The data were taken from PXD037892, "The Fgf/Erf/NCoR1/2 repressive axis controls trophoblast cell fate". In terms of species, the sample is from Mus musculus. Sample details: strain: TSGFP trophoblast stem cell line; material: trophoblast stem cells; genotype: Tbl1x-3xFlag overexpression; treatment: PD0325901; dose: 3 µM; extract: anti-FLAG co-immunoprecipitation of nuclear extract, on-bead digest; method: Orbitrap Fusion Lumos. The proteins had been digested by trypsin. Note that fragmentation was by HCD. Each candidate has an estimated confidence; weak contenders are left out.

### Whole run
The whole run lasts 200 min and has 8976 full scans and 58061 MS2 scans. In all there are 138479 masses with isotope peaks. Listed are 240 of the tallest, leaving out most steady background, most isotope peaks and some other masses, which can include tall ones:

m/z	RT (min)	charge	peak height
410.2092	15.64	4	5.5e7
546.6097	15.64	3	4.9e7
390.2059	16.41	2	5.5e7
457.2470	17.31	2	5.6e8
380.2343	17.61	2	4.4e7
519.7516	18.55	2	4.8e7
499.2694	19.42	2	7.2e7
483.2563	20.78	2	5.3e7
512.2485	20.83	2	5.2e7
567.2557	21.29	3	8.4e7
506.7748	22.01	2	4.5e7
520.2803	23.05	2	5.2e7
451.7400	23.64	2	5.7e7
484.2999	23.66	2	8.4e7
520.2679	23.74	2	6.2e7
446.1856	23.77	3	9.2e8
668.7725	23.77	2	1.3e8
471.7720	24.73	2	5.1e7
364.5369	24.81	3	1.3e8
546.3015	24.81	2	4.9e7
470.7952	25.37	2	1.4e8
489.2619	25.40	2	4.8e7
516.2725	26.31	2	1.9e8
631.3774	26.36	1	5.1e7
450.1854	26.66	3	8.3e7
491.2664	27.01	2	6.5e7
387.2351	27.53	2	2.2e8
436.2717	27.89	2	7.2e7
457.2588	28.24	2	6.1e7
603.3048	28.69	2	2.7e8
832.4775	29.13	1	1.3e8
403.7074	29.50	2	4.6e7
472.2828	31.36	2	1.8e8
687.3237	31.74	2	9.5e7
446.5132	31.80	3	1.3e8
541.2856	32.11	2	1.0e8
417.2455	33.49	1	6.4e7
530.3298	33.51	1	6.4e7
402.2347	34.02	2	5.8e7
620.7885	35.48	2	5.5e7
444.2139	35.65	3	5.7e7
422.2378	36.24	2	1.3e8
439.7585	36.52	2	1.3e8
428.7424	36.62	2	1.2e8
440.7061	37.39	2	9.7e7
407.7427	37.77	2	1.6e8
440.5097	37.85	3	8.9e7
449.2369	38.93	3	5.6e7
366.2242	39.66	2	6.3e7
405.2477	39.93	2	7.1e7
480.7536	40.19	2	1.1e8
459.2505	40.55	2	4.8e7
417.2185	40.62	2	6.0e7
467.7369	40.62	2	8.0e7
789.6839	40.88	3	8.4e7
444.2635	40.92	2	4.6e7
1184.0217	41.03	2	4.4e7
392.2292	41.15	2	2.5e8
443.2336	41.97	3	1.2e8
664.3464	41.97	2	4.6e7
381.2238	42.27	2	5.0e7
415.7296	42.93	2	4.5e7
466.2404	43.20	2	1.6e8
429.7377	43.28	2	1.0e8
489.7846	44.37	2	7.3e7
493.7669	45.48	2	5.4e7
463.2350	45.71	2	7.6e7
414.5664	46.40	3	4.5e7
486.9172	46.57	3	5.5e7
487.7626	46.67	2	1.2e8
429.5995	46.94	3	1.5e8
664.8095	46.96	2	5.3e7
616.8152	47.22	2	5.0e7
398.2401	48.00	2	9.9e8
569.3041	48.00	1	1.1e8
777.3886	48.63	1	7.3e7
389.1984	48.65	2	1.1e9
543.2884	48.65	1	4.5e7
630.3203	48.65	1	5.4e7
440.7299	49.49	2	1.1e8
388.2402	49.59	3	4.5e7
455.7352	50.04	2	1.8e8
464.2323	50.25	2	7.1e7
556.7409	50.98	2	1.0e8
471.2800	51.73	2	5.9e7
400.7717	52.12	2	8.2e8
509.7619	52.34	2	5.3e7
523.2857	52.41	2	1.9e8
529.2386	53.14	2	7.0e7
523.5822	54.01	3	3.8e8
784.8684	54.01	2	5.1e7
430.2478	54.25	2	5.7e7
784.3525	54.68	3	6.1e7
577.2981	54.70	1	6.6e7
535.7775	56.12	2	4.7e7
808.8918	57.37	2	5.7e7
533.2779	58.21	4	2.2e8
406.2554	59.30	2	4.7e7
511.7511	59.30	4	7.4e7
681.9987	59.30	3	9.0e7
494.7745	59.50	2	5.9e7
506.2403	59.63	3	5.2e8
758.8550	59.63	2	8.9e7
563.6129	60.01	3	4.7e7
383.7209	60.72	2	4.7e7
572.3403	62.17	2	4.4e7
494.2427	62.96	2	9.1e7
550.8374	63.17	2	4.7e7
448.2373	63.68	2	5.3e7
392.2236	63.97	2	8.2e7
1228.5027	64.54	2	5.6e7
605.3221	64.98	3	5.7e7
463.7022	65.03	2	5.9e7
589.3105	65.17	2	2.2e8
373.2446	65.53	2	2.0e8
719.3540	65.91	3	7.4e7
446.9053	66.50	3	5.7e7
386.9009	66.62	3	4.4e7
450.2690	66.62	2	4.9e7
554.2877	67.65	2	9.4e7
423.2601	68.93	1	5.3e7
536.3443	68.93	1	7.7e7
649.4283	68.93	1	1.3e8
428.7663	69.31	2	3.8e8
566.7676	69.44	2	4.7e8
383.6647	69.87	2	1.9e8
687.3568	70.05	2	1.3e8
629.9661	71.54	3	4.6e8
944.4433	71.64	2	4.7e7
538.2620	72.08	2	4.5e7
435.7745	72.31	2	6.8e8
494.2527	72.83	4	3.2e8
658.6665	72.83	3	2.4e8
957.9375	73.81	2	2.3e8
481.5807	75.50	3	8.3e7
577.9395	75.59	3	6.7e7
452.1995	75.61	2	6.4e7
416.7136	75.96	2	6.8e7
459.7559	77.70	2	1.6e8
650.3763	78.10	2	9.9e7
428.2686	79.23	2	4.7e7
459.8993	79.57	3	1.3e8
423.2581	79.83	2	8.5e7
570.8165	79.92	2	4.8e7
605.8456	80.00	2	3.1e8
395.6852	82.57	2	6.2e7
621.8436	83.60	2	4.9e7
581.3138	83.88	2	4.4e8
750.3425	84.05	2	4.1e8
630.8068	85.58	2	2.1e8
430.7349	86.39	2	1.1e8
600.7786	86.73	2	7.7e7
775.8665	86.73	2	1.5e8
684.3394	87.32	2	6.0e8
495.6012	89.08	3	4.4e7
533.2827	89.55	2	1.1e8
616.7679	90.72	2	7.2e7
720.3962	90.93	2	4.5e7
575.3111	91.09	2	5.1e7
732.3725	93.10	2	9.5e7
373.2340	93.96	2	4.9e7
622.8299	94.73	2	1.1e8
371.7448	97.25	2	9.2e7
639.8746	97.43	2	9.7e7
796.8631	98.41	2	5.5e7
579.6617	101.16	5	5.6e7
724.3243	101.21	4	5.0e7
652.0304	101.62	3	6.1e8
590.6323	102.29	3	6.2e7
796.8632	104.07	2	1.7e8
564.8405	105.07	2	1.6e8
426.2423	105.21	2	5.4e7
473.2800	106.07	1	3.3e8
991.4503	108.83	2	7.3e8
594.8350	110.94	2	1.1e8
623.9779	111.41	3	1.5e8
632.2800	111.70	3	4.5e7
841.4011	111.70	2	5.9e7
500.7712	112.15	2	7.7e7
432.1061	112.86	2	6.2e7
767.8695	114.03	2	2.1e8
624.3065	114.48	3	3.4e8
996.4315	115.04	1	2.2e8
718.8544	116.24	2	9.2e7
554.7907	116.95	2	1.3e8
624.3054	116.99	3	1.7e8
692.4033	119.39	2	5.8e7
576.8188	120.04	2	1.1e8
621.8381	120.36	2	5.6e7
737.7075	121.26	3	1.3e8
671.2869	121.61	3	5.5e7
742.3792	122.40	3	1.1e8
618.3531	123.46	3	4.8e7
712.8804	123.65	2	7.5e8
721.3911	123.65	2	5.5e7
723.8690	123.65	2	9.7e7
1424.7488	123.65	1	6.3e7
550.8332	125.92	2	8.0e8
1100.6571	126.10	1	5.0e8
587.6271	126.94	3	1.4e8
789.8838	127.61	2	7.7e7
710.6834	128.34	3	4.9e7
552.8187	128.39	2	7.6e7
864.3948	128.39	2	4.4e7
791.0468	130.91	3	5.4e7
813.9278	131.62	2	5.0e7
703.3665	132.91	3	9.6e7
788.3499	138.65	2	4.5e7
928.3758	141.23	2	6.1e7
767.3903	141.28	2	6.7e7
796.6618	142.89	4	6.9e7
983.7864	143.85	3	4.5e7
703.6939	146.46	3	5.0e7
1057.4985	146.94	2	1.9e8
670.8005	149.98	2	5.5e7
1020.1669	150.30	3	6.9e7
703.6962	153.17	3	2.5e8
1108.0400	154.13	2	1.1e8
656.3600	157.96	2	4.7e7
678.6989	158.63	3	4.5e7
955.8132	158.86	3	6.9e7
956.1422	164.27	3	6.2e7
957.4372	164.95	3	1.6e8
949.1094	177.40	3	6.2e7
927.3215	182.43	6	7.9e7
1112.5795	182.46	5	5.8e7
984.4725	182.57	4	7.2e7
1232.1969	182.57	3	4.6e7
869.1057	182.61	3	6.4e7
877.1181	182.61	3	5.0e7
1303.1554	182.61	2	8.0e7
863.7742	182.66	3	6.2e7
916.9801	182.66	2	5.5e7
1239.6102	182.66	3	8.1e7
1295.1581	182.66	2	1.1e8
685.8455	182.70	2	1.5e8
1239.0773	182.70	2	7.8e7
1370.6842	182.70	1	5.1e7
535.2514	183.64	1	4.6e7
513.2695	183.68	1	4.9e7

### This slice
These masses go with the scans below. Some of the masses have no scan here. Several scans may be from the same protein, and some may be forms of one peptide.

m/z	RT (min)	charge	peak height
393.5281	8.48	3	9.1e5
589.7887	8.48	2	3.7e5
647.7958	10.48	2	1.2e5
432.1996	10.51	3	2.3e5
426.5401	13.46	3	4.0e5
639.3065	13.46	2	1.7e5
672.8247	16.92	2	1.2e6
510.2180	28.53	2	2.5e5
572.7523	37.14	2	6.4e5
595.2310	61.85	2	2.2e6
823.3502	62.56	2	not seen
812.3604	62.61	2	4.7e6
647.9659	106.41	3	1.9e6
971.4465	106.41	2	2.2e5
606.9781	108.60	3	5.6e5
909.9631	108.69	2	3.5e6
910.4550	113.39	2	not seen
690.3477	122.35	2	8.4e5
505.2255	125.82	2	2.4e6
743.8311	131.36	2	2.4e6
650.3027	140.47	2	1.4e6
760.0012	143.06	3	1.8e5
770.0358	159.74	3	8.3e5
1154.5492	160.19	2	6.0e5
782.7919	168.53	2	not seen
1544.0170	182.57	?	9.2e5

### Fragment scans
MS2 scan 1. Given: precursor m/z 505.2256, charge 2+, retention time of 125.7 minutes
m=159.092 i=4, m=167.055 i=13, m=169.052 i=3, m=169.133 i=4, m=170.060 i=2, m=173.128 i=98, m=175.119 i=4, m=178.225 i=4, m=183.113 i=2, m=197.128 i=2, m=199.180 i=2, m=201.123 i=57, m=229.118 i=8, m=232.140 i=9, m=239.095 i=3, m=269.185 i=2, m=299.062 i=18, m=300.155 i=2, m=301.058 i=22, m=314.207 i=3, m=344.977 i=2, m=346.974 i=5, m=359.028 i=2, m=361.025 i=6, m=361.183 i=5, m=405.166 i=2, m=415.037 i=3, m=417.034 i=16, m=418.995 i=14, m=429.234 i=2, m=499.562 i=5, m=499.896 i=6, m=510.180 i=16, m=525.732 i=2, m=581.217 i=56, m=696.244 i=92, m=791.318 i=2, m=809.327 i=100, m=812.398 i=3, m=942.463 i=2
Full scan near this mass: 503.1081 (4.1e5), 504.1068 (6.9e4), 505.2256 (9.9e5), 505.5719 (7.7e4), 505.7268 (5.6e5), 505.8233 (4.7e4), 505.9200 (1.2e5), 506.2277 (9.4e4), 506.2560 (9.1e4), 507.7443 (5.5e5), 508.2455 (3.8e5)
Fragment ions: y1 at 175.12, y2 at 232.14, y3 at 361.18, y4 at 510.18, y5 at 581.22, y6 at 696.24, y7 at 809.33, y7^2 at 405.17, b2 at 201.12, b3 at 314.21, b4 at 429.23, y7-H2O at 791.32, b2-H2O at 183.11, a2 at 173.13, int LD at 229.12, int LDA at 300.16
Putative peptide: SLLDAC[Methylthio]EGR
Confidence in the match: 0.99
Protein: Spectrin beta chain, non-erythrocytic 1 (Sptbn1, Q62261)

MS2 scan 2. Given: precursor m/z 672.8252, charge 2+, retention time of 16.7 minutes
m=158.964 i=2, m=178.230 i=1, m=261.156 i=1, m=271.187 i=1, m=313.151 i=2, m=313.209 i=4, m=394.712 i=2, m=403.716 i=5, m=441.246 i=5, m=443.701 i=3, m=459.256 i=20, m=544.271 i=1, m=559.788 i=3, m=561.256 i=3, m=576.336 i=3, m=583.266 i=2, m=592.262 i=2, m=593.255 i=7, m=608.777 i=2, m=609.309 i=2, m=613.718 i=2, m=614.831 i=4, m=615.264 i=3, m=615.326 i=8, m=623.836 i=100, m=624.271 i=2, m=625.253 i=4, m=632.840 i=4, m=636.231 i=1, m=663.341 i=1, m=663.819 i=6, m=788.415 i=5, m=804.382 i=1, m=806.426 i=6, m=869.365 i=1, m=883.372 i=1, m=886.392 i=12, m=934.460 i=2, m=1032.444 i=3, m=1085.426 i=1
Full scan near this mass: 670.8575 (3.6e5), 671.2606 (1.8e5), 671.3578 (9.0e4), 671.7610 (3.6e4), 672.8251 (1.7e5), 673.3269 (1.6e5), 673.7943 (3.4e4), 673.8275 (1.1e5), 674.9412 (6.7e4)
Fragment ions: y4 at 459.26, y9 at 1032.44, b2 at 313.21, b7 at 886.39, b7^2 at 443.70, y4-H2O at 441.25, y9-H3PO4 at 934.46, b5-H3PO4 at 576.34, b7-H3PO4 at 788.42, b7-NH3 at 869.37, b7-H3PO4^2 at 394.71, prec-H3PO4^2 at 623.84, prec-H2O^2 at 663.82, int PNT at 313.15
Putative peptide: RRPPS[Phospho]PDPNTK
Confidence in the match: 0.55
Protein: Spectrin beta chain, non-erythrocytic 1 (Sptbn1, Q62261), if the peptide is right

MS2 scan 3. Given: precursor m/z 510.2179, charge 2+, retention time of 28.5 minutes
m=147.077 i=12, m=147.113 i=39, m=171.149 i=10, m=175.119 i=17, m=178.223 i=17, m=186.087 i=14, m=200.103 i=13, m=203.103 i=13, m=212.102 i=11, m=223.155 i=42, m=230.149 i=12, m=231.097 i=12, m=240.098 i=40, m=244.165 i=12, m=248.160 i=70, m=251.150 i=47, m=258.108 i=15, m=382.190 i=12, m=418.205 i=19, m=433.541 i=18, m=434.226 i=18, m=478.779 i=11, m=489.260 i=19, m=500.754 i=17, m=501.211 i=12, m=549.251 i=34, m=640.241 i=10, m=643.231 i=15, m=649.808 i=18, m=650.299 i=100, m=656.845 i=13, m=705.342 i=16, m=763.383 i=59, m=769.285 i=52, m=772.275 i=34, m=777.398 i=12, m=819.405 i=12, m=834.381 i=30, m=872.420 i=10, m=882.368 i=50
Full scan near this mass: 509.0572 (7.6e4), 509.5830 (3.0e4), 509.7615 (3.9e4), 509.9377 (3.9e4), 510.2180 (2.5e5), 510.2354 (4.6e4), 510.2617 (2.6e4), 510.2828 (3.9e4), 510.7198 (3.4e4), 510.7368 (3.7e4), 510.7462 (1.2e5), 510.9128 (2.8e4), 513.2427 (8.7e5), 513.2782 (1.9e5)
Fragment ions: y1 at 147.11, y2 at 248.16, y5 at 640.24, y6 at 769.29, y7 at 882.37, b2 at 251.15, b5 at 643.23, b6 at 772.28, y2-H2O at 230.15, a2 at 223.16, prec-H2O^2 at 501.21
Putative peptide: HLEC[Methylthio]NETK
Confidence in the match: 0.99
Protein: Spectrin beta chain, non-erythrocytic 1 (Sptbn1, Q62261)

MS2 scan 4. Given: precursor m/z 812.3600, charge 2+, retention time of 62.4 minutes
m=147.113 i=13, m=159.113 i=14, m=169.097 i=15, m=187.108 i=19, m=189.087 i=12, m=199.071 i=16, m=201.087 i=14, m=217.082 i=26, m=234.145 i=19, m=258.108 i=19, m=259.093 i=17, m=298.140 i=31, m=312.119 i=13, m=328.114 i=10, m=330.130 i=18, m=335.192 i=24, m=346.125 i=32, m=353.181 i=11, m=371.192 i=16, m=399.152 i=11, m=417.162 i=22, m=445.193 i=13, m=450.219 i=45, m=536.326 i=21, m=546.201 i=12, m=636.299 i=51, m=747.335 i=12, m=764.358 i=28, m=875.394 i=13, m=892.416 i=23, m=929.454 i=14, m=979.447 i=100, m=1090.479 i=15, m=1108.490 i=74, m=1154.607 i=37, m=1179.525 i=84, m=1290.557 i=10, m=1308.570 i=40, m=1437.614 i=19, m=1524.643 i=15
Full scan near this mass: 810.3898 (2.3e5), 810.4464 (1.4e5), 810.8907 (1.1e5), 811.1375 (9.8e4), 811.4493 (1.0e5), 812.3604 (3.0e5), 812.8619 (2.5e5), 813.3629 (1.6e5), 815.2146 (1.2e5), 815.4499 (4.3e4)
Fragment ions: y1 at 147.11, y2 at 234.15, y3 at 335.19, y4 at 450.22, y5 at 636.30, y6 at 764.36, y7 at 892.42, y8 at 979.45, y9 at 1108.49, y10 at 1179.53, y11 at 1308.57, y12 at 1437.61, y13 at 1524.64, b2 at 187.11, b4 at 445.19, y6-NH3 at 747.34, y7-NH3 at 875.39, y9-H2O at 1090.48, y11-H2O at 1290.56, b2-H2O at 169.10, b3-H2O at 298.14, a2 at 159.11, int TS at 189.09, int SE-H2O at 199.07, int EA at 201.09, int SE at 217.08, int EE at 259.09, int EEA-H2O at 312.12, int SEE-H2O at 328.11, int EEA at 330.13, int SEE at 346.13, int SEEA at 417.16
Putative peptide: VSEEAESQQWDTSK
Confidence in the match: 0.99
Protein: Spectrin beta chain, non-erythrocytic 1 (Sptbn1, Q62261)

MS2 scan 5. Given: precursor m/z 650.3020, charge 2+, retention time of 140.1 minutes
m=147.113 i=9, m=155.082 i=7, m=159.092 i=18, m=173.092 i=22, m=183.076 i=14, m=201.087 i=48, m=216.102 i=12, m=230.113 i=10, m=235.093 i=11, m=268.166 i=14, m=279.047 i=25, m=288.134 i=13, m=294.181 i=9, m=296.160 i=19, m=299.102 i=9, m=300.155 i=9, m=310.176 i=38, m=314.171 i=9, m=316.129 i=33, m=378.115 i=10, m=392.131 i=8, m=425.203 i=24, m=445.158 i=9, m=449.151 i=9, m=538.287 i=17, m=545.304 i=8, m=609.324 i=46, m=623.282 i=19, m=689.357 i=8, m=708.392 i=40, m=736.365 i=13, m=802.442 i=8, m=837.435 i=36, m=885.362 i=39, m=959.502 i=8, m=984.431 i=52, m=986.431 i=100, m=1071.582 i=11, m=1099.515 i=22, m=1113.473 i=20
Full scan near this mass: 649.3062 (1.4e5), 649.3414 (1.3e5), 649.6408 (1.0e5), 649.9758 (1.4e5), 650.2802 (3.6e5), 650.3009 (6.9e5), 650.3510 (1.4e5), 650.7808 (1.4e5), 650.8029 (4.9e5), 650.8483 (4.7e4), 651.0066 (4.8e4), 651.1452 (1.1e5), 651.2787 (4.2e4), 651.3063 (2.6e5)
Fragment ions: y1 at 147.11, y2 at 310.18, y3 at 425.20, y4 at 538.29, y5 at 609.32, y6 at 708.39, y7 at 837.44, y8 at 986.43, y9 at 1099.52, b2 at 201.09, b3 at 314.17, b2-H2O at 183.08, b3-H2O at 296.16, b4-H2O at 445.16, a2 at 173.09, int C[Methylthio]E at 279.05, int EVA at 300.16, int C[Methylthio]EV at 378.12, int IC[Methylthio]E at 392.13, int C[Methylthio]EVA at 449.15
Putative peptide: EAIC[Methylthio]EVALDYK
Confidence in the match: 0.99
Protein: Spectrin beta chain, non-erythrocytic 1 (Sptbn1, Q62261)
Probable second peptide in the scan: WEVC[Methylthio]LTMSER (2+, m/z 650.28): b2 at 316.13, y5 at 623.28, y6 at 736.37, y7 at 885.36, y8 at 984.43, y9 at 1113.47

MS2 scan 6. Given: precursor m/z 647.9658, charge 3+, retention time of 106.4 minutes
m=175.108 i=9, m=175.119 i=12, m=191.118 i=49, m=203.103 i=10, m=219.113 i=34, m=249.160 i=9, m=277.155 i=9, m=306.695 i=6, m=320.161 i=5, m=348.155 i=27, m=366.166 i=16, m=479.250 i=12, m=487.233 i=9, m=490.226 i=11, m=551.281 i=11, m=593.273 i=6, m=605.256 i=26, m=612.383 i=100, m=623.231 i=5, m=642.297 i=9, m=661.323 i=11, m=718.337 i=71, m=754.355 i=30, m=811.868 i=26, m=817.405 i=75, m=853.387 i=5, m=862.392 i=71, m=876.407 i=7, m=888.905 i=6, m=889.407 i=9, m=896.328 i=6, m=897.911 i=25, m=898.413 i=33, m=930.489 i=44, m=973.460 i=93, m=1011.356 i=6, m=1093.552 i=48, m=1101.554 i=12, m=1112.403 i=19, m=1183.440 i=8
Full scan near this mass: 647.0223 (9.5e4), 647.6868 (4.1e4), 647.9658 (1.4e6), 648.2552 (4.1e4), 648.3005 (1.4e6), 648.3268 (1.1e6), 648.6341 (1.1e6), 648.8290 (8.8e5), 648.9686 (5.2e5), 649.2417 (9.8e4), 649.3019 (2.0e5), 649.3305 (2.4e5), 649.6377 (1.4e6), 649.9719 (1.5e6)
Fragment ions: y1 at 175.12, y5 at 612.38, y5^2 at 306.70, y7 at 876.41, y8 at 973.46, y8^2 at 487.23, y9 at 1101.55, y9^2 at 551.28, y11^2 at 661.32, y13^2 at 754.36, y14^2 at 811.87, y15^2 at 862.39, y16^2 at 897.91, b2 at 219.11, b3 at 320.16, y15-H2O^2 at 853.39, y16-H2O^2 at 888.91, a2 at 191.12, prec-NH3^3 at 642.30, y16-H2O^2 isotope at 889.41, y16^2 isotope at 898.41
Putative peptide: FATDGEGYKPC[Methylthio]DPQVIR
Confidence in the match: 0.99
Protein: Spectrin beta chain, non-erythrocytic 1 (Sptbn1, Q62261)

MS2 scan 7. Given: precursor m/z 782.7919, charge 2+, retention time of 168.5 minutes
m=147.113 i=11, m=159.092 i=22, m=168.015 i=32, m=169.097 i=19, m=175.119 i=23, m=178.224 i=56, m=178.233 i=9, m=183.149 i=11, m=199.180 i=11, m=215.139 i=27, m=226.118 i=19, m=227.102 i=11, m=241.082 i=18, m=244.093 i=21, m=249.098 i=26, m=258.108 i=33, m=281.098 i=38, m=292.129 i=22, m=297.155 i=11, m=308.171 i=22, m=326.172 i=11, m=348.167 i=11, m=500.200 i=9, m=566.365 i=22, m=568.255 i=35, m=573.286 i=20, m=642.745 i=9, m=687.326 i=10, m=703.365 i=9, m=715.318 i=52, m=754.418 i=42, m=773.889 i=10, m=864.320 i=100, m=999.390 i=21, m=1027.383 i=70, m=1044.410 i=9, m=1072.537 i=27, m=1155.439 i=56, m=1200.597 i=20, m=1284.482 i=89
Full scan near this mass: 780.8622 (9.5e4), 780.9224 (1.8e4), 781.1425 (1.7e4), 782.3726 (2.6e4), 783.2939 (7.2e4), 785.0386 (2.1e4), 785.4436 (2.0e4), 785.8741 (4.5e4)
Fragment ions: y1 at 168.02, y2 at 281.10, b3 at 308.17, b5 at 568.26, b6 at 715.32, b7 at 864.32, b8 at 1027.38, b9 at 1155.44, b10 at 1284.48, b10^2 at 642.75, a6 at 687.33, a8 at 999.39, int QE at 258.11, int YQ at 292.13
Putative peptide: VAHMEFC[Methylthio]YQELC[Methylthio]
Confidence in the match: 0.99
Protein: Spectrin beta chain, non-erythrocytic 1 (Sptbn1, Q62261)

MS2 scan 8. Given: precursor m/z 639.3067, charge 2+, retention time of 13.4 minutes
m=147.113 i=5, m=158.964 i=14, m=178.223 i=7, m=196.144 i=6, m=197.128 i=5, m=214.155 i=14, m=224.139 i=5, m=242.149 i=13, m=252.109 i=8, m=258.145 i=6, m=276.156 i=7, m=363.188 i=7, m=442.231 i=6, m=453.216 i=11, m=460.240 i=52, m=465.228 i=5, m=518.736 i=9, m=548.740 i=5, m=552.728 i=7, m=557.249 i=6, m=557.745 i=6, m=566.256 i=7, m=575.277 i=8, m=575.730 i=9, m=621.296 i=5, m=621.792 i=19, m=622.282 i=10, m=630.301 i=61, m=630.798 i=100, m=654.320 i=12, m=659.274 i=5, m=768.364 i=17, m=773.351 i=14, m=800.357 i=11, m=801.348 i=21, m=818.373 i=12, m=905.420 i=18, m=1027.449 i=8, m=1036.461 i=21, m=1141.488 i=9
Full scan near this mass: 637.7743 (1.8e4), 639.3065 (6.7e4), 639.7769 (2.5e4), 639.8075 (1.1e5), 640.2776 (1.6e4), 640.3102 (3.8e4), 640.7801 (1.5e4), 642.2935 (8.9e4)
Fragment ions: y1 at 147.11, y2 at 276.16, y3 at 363.19, y4 at 460.24, y6 at 654.32, y7 at 768.36, y8 at 905.42, y8^2 at 453.22, y9 at 1036.46, y9^2 at 518.74, y10^2 at 575.28, b2 at 242.15, b7 at 818.37, b10^2 at 566.26, y2-H2O at 258.15, y4-H2O at 442.23, b2-H2O at 224.14, b7-H2O at 800.36, b7-NH3 at 801.35, b10-H2O^2 at 557.25, b10-NH3^2 at 557.75, a2 at 214.16, prec-H2O^2 at 630.30, prec-NH3^2 at 630.80, int HN at 252.11
Putative peptide: QLMHNGHPSEK
Confidence in the match: 0.99
Protein: Spectrin beta chain, non-erythrocytic 1 (Sptbn1, Q62261)

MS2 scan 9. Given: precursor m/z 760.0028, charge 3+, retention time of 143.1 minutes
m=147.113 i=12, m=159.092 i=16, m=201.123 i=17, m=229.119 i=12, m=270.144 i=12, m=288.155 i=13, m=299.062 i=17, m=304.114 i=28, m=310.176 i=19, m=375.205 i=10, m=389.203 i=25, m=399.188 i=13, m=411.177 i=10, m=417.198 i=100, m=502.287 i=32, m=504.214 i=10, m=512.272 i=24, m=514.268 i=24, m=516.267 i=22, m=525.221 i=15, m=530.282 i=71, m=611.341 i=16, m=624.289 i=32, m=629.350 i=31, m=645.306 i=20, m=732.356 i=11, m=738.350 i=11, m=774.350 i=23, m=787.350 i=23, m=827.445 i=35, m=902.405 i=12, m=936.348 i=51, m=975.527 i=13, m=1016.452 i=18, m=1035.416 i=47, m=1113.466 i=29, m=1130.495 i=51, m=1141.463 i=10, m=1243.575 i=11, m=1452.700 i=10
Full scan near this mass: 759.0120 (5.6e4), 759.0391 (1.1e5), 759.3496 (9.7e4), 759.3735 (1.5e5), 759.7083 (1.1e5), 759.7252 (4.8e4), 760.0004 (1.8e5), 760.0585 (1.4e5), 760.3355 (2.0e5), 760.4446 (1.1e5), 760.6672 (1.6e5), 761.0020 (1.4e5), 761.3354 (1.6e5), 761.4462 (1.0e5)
Fragment ions: y1 at 147.11, y2 at 310.18, y4 at 514.27, y5 at 645.31, y6 at 774.35, y7 at 902.41, y8 at 1016.45, y9 at 1130.50, y10 at 1243.58, b3 at 411.18, b4 at 525.22, b5 at 624.29, b6 at 787.35, b7 at 936.35, b8 at 1035.42, y9-NH3 at 1113.47, immonium W at 159.09
Putative peptide: SWHNVYC[Methylthio]VINNQEMGFYK
Confidence in the match: 0.99
Protein: Spectrin beta chain, non-erythrocytic 1 (Sptbn1, Q62261)

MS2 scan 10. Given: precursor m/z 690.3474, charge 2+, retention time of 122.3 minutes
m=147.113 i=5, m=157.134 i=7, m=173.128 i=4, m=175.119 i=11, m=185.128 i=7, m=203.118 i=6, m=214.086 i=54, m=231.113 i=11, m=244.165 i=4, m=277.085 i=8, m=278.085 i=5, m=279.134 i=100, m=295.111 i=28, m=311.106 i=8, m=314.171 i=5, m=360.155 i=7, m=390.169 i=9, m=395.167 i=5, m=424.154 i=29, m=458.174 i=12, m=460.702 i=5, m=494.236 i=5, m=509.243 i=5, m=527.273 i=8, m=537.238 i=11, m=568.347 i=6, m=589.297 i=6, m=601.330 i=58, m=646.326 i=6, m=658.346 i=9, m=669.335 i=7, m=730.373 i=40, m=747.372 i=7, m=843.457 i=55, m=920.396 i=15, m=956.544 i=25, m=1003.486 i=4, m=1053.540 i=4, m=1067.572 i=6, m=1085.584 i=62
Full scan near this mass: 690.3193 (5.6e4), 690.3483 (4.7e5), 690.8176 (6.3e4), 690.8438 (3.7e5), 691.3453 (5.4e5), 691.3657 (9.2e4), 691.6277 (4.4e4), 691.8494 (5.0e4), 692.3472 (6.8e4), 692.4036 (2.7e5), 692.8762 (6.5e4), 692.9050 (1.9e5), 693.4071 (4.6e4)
Fragment ions: y1 at 175.12, y5 at 601.33, y6 at 730.37, y7 at 843.46, y8 at 956.54, y9 at 1085.58, b2 at 295.11, b3 at 424.15, b4 at 537.24, y9-H2O at 1067.57, b2-CH4SO at 231.11, b3-CH4SO at 360.16, a4 at 509.24, prec-CH4SO^2 at 658.35, int M[Oxidation]E at 277.09, int M[Oxidation]EL at 390.17
Putative peptide: FM[Oxidation]ELLEPLSER
Confidence in the match: 0.99
Protein: Spectrin beta chain, non-erythrocytic 1 (Sptbn1, Q62261)

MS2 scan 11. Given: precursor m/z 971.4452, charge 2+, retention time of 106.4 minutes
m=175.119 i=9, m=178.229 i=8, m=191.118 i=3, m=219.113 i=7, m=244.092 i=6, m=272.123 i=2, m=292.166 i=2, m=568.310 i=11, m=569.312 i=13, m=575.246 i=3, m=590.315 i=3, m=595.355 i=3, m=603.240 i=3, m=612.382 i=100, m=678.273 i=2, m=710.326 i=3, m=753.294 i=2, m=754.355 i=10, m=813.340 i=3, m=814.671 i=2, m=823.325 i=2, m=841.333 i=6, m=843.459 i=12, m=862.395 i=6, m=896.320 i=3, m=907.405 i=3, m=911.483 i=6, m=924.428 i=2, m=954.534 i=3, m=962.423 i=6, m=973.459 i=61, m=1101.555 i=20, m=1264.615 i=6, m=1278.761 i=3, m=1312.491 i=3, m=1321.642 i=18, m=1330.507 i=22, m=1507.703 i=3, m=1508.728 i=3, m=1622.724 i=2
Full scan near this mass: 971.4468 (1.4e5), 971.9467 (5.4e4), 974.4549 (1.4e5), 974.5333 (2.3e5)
The same neutral mass as scan 6, in a different charge state and at about the same time. Shared peaks include scan 6's b2, y1, y5, y8, y9, y13^2 and y15^2.
Fragment ions: y1 at 175.12, y5 at 612.38, y8 at 973.46, y9 at 1101.56, y10 at 1264.62, y11 at 1321.64, y13 at 1507.70, y13^2 at 754.36, y14 at 1622.72, y15^2 at 862.40, b2 at 219.11, b7 at 678.27, b8 at 841.33, b12 at 1330.51, y5-NH3 at 595.36, b6-H2O at 603.24, b8-H2O at 823.33, b12-H2O at 1312.49, a2 at 191.12, a3 at 292.17, a8 at 813.34, int GEG at 244.09
Putative peptide: FATDGEGYKPC[Methylthio]DPQVIR
Confidence in the match: 0.99
Protein: Spectrin beta chain, non-erythrocytic 1 (Sptbn1, Q62261)

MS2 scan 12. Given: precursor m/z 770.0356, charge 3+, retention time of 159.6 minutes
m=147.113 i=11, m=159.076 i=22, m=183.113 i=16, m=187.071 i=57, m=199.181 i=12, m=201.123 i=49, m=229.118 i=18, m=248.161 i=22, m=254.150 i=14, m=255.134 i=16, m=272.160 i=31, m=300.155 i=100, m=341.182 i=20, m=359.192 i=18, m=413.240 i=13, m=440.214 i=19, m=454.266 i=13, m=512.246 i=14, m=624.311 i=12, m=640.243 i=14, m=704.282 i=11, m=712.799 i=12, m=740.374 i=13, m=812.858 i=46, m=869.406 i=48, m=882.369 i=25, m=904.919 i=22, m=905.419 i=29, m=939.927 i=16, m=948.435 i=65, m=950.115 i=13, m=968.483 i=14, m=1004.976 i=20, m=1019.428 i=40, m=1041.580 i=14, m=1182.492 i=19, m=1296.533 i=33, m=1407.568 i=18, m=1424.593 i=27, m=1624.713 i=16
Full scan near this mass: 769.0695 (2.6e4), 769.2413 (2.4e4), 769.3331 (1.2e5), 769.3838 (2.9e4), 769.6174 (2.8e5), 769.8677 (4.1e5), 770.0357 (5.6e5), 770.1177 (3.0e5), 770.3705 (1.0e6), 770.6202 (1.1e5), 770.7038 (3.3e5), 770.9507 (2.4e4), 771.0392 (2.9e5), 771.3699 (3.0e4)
Compared with scan 3, the neutral mass is about 1288.66 Da heavier. Recurring here: scan 3's y1, y2, y5 and y7.
Fragment ions: y1 at 147.11, y2 at 248.16, y5 at 640.24, y7 at 882.37, y8 at 1019.43, y9 at 1182.49, y10 at 1296.53, y11 at 1424.59, y11^2 at 712.80, y13 at 1624.71, y13^2 at 812.86, y14^2 at 869.41, y15^2 at 904.92, y16^2 at 948.44, y17^2 at 1004.98, b2 at 187.07, b3 at 300.16, b4 at 413.24, y3-H2O at 359.19, y11-NH3 at 1407.57, y11-NH3^2 at 704.28, y16-NH3^2 at 939.93, a2 at 159.08, a3 at 272.16, int LS-H2O at 183.11, int LS at 201.12, y15^2 isotope at 905.42
Putative peptide: DALLSALSIQNYHLEC[Methylthio]NETK
Confidence in the match: 0.99
Protein: Spectrin beta chain, non-erythrocytic 1 (Sptbn1, Q62261)

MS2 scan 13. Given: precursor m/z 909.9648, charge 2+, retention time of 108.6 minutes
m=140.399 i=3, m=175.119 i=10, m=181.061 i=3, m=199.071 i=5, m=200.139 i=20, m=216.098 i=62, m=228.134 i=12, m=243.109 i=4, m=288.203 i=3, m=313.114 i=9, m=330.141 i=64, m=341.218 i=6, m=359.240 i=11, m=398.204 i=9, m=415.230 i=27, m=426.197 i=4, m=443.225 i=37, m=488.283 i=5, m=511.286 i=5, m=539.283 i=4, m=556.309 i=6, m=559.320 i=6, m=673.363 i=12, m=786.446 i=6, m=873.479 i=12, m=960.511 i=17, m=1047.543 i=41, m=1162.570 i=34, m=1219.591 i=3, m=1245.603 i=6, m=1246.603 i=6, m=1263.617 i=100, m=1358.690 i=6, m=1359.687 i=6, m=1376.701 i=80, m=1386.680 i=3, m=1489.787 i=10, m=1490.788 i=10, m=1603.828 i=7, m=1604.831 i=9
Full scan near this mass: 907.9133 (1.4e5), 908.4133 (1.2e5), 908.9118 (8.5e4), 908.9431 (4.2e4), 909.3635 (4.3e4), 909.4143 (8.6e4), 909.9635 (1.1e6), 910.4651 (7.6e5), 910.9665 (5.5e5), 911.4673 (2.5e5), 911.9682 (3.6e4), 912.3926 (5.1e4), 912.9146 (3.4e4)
Fragment ions: y1 at 175.12, y2 at 288.20, y3 at 359.24, y4 at 488.28, y5 at 559.32, y6 at 673.36, y7 at 786.45, y8 at 873.48, y9 at 960.51, y10 at 1047.54, y11 at 1162.57, y12 at 1263.62, y13 at 1376.70, y14 at 1489.79, y15 at 1603.83, b2 at 216.10, b3 at 330.14, b4 at 443.23, b5 at 556.31, y12-H2O at 1245.60, y13-H2O at 1358.69, b2-NH3 at 199.07, b3-NH3 at 313.11, b4-NH3 at 426.20, b5-NH3 at 539.28, a4 at 415.23, int NI-CO at 200.14, int NI at 228.13, int QN at 243.11, int NII at 341.22, y12-H2O isotope at 1246.60, y13-H2O isotope at 1359.69, y14 isotope at 1490.79, y15 isotope at 1604.83
Putative peptide: SQNIITDSSSLNAEAIR
Confidence in the match: 0.99
Protein: Spectrin beta chain, non-erythrocytic 1 (Sptbn1, Q62261)

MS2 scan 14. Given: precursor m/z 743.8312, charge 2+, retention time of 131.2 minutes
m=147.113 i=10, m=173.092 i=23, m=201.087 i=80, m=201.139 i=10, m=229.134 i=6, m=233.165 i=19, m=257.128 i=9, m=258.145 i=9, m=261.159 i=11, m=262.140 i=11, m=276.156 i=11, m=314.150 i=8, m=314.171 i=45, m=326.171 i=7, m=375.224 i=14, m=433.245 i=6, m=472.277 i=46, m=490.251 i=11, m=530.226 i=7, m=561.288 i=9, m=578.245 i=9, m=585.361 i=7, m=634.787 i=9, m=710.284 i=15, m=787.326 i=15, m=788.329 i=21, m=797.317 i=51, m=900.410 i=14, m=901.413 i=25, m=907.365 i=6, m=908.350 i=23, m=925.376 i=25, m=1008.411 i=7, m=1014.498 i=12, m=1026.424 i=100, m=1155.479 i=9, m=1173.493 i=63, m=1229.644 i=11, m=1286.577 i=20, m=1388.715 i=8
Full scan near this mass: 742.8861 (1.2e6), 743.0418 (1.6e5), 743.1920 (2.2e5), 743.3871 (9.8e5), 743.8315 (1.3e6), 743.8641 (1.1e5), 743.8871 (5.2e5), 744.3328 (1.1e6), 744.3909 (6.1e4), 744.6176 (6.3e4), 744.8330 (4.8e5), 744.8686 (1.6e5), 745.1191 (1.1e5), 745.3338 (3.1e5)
Fragment ions: y1 at 147.11, y2 at 262.14, y3 at 375.22, y4 at 490.25, y5 at 561.29, y6 at 710.28, y7 at 797.32, y8 at 925.38, y9 at 1026.42, y10 at 1173.49, y11 at 1286.58, b2 at 201.09, b3 at 314.17, y8-H2O at 907.37, y9-H2O at 1008.41, y10-H2O at 1155.48, y10-H2O^2 at 578.25, y11-H2O^2 at 634.79, a2 at 173.09, int LF-CO at 233.17, int LF at 261.16
Putative peptide: AELFTQSC[Methylthio]ADLDK
Confidence in the match: 0.99
Protein: Spectrin beta chain, non-erythrocytic 1 (Sptbn1, Q62261)

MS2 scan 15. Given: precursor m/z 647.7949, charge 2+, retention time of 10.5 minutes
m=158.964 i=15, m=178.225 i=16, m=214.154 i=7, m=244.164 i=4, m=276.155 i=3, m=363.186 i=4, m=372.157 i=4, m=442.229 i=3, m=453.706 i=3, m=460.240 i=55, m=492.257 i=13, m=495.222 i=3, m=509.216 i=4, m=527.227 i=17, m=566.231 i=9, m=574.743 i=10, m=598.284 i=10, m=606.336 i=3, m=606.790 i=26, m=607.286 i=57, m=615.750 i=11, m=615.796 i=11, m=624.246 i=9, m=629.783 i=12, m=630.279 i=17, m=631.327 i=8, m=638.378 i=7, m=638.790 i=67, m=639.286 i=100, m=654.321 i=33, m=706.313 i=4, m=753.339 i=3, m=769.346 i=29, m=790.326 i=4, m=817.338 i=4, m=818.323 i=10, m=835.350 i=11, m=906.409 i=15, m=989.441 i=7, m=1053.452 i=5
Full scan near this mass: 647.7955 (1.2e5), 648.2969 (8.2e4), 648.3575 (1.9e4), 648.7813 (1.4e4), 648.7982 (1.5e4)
Relative to scan 8, this peptide measures about 16.98 Da heavier. Recurring here: scan 8's y2, y3, y4 and y6. Moved by the same mass, divided by the ion's charge: that scan's b7 to 835.35, b10^2 to 574.74, y9^2 to 527.23.
Fragment ions: y2 at 276.16, y3 at 363.19, y4 at 460.24, y6 at 654.32, y7 at 769.35, y8 at 906.41, y8^2 at 453.71, y9^2 at 527.23, b7 at 835.35, b10^2 at 574.74, y4-H2O at 442.23, y9-CH4SO at 989.44, y9-CH4SO^2 at 495.22, b3-NH3 at 372.16, b4-NH3 at 509.22, b5-NH3 at 624.25, b7-H2O at 817.34, b7-NH3 at 818.32, b10-NH3^2 at 566.23, a2 at 214.15, prec-CH4SO^2 at 615.80, prec-H2O^2 at 638.79, prec-NH3^2 at 639.29
Putative peptide: QLM[Oxidation]HN[Deamidated]GHPSEK
Confidence in the match: 0.99
Protein: Spectrin beta chain, non-erythrocytic 1 (Sptbn1, Q62261)

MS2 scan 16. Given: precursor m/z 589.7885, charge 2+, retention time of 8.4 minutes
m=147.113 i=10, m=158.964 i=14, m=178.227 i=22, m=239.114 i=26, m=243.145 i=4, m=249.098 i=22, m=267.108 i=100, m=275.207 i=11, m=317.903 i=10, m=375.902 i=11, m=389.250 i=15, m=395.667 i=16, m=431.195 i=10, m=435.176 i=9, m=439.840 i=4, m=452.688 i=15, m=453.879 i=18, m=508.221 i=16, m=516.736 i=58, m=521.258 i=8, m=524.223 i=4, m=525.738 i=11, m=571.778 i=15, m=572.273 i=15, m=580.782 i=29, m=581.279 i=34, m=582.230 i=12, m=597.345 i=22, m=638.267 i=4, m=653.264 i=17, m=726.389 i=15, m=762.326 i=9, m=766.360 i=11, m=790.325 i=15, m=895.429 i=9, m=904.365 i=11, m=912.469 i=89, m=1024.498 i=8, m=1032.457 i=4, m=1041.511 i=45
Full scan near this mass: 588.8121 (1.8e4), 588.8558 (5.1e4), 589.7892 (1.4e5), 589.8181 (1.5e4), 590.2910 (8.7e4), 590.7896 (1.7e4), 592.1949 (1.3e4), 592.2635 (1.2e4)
Fragment ions: y1 at 147.11, y2 at 275.21, y3 at 389.25, y5 at 597.35, y6 at 726.39, y7 at 912.47, y8 at 1041.51, y8^2 at 521.26, b2 at 267.11, b4 at 582.23, b5 at 653.26, b6 at 790.33, b6^2 at 395.67, b7 at 904.37, b7^2 at 452.69, b8 at 1032.46, b8^2 at 516.74, b2-H2O at 249.10, b3-H2O at 435.18, b8-NH3^2 at 508.22, a2 at 239.11, a6 at 762.33, prec-H2O^2 at 580.78, prec-NH3^2 at 581.28, int NK at 243.15, int WEAH at 524.22
Putative peptide: HEWEAHNKK
Confidence in the match: 0.99
Protein: Spectrin beta chain, non-erythrocytic 1 (Sptbn1, Q62261)

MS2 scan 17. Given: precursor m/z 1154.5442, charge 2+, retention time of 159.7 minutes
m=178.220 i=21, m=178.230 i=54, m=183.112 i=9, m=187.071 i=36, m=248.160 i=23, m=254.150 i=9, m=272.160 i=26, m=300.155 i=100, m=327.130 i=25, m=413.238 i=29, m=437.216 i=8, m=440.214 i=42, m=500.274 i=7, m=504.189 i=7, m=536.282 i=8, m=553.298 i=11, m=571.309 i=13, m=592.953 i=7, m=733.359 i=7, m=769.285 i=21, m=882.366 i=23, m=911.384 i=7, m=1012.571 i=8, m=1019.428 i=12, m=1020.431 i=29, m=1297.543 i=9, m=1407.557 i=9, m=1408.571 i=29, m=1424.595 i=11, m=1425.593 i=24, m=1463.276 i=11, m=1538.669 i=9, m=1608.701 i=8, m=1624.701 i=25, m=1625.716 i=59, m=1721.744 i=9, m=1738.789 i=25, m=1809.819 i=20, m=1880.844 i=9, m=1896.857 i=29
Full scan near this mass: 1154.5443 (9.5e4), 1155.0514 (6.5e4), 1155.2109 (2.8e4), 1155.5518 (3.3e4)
Same neutral mass as scan 12, at another charge and at about the same time. Recurring here: scan 12's b2, b3, b4, y2, y7, y8, y11 and y13.
Fragment ions: y2 at 248.16, y6 at 769.29, y7 at 882.37, y8 at 1019.43, y11 at 1424.60, y13 at 1624.70, b2 at 187.07, b3 at 300.16, b4 at 413.24, b5 at 500.27, b6 at 571.31, b10 at 1012.57, y11-NH3 at 1407.56, b6-H2O at 553.30, a3 at 272.16
Putative peptide: DALLSALSIQNYHLEC[Methylthio]NETK
Confidence in the match: 0.90
Protein: Spectrin beta chain, non-erythrocytic 1 (Sptbn1, Q62261)

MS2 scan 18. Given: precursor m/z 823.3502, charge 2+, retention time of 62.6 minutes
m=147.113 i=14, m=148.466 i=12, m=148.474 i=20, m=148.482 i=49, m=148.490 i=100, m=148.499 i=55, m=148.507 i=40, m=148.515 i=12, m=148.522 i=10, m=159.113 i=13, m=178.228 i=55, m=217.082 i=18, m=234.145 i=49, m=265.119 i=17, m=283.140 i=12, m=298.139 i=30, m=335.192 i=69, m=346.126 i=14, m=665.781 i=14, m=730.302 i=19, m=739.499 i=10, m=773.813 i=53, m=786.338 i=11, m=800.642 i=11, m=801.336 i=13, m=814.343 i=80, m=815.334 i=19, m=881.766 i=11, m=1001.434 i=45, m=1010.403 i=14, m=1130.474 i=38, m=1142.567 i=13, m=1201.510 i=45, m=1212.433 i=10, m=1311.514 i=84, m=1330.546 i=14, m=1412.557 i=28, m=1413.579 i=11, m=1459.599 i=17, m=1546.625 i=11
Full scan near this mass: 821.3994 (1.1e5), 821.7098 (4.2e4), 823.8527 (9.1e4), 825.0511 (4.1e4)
Relative to scan 4, the neutral mass is about 21.98 Da heavier. The peaks in common include scan 4's y1, y2 and y3. Shifted by that mass: scan 4's y6 to 786.34, y8 to 1001.43, y9 to 1130.47, y10 to 1201.51, y11 to 1330.55.
Fragment ions: y1 at 147.11, y2 at 234.15, y3 at 335.19, y6 at 786.34, y8 at 1001.43, y9 at 1130.47, y10 at 1201.51, y11 at 1330.55, y11^2 at 665.78, y12 at 1459.60, y12^2 at 730.30, y13 at 1546.63, y13^2 at 773.81, b11 at 1311.51, b12 at 1412.56, b3-H2O at 298.14, a2 at 159.11, prec-H2O^2 at 814.34, int SE at 217.08, int SEE at 346.13
Putative peptide: VSEEAESQQWDTSK with a sodium ion in place of a proton (+21.982 Da) (unlocalised)
Confidence in the match: 0.90
Protein: Spectrin beta chain, non-erythrocytic 1 (Sptbn1, Q62261)

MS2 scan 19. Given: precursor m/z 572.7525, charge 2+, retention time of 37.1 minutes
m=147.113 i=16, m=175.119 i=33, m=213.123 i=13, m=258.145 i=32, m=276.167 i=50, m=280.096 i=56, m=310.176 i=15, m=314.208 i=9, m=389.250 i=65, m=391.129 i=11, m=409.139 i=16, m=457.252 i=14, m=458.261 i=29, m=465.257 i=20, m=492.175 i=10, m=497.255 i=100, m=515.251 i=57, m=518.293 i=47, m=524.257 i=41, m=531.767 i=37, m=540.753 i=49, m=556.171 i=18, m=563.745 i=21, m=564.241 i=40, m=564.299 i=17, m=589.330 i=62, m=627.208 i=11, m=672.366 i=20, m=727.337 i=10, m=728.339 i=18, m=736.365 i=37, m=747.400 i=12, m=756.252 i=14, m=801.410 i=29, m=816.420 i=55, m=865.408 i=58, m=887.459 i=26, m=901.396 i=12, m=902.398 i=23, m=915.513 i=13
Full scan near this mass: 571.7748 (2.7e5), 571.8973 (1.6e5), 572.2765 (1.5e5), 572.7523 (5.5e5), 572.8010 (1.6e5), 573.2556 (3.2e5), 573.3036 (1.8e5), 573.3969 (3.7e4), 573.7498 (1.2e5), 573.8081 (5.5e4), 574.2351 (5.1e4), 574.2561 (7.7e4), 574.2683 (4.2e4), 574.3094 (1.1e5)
Fragment ions: y1 at 175.12, y2 at 276.17, y3 at 389.25, y4 at 518.29, y5 at 589.33, y6 at 736.37, y7 at 865.41, y8^2 at 497.26, b2 at 280.10, b3 at 409.14, b4 at 556.17, b5 at 627.21, b6 at 756.25, y6-CH4SO at 672.37, y7-CH4SO at 801.41, y8-CH4SO^2 at 465.26, b3-H2O at 391.13, b4-CH4SO at 492.18, prec-CH4SO^2 at 540.75, prec-H2O^2 at 563.75, prec-NH3^2 at 564.24, int KE at 258.15
Putative peptide: C[Trioxidation]KEM[Oxidation]AELTR
Confidence in the match: 0.90
Protein: Spectrin beta chain, non-erythrocytic 1 (Sptbn1, Q62261)

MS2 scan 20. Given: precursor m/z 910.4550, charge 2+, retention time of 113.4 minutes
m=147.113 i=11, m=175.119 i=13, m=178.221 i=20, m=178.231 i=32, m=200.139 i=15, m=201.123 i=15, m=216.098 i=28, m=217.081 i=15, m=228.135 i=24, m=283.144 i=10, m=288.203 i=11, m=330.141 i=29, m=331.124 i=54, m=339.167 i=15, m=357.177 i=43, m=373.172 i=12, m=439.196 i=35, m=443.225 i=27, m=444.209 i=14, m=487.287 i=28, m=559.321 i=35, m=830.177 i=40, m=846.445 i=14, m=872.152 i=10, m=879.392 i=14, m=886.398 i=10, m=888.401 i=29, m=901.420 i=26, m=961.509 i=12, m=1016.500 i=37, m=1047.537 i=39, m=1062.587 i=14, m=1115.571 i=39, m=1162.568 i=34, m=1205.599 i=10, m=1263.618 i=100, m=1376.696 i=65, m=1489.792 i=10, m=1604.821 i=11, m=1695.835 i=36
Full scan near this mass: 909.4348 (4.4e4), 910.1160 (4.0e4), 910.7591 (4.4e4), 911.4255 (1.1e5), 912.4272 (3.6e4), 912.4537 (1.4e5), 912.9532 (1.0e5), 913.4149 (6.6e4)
Relative to scan 13, this peptide measures about 0.98 Da heavier. Recurring here: scan 13's y1, y2, y5, y10, y11, y12, y13 and y14. Shifted by that mass: that scan's b3 to 331.12, b4 to 444.21, y15 to 1604.82.
Fragment ions: y1 at 175.12, y2 at 288.20, y5 at 559.32, y10 at 1047.54, y11 at 1162.57, y12 at 1263.62, y13 at 1376.70, y14 at 1489.79, y15 at 1604.82, b2 at 216.10, b3 at 331.12, b4 at 444.21, int QN[Deamidated]I at 357.18
Putative peptide: SQN[Deamidated]IITDSSSLNAEAIR
Confidence in the match: 0.85
Lower-ranked matches: SQ[Deamidated]NIITDSSSLNAEAIR 0.10
These differ only in where the modification sits.
Protein: Spectrin beta chain, non-erythrocytic 1 (Sptbn1, Q62261)

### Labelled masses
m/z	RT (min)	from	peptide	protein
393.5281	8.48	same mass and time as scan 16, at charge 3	HEWEAHNKK	Sptbn1
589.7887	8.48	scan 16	HEWEAHNKK	Sptbn1
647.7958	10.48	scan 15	QLM[Oxidation]HN[Deamidated]GHPSEK	Sptbn1
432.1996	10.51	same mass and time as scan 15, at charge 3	QLM[Oxidation]HN[Deamidated]GHPSEK	Sptbn1
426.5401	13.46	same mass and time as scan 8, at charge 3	QLMHNGHPSEK	Sptbn1
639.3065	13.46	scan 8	QLMHNGHPSEK	Sptbn1
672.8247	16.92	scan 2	RRPPS[Phospho]PDPNTK (uncertain)	Sptbn1, if the peptide is right
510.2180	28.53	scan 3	HLEC[Methylthio]NETK	Sptbn1
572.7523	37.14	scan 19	C[Trioxidation]KEM[Oxidation]AELTR	Sptbn1
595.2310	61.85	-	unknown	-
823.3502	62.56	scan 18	VSEEAESQQWDTSK and a sodium ion in place of a proton (+21.982 Da), position not fixed by the fragments	Sptbn1
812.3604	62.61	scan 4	VSEEAESQQWDTSK	Sptbn1
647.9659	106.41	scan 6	FATDGEGYKPC[Methylthio]DPQVIR	Sptbn1
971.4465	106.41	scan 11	FATDGEGYKPC[Methylthio]DPQVIR	Sptbn1
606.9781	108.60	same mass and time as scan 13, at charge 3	SQNIITDSSSLNAEAIR	Sptbn1
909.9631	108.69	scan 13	SQNIITDSSSLNAEAIR	Sptbn1
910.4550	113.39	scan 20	SQN[Deamidated]IITDSSSLNAEAIR (site uncertain)	Sptbn1
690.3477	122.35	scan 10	FM[Oxidation]ELLEPLSER	Sptbn1
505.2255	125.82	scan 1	SLLDAC[Methylthio]EGR	Sptbn1
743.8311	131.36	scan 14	AELFTQSC[Methylthio]ADLDK	Sptbn1
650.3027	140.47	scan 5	EAIC[Methylthio]EVALDYK	Sptbn1
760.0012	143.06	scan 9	SWHNVYC[Methylthio]VINNQEMGFYK	Sptbn1
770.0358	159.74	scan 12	DALLSALSIQNYHLEC[Methylthio]NETK	Sptbn1
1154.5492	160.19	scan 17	DALLSALSIQNYHLEC[Methylthio]NETK	Sptbn1
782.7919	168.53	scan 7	VAHMEFC[Methylthio]YQELC[Methylthio]	Sptbn1
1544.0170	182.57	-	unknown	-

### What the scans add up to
- Scans 1, 3, 4, 5, 6, 7, 8, 9, 10, 11, 12, 13, 14, 15, 16, 17, 18, 19 and 20: 14 peptides of Spectrin beta chain, non-erythrocytic 1 (Sptbn1, Q62261). These scans cover residues 594-610, 613-624, 831-839, 914-924, 949-968, 1382-1394, 1467-1477, 1548-1564, 1895-1903, 2109-2122, 2207-2215, 2220-2237 and 2258-2268 of its 2363 residues. Scan 2 may belong here too.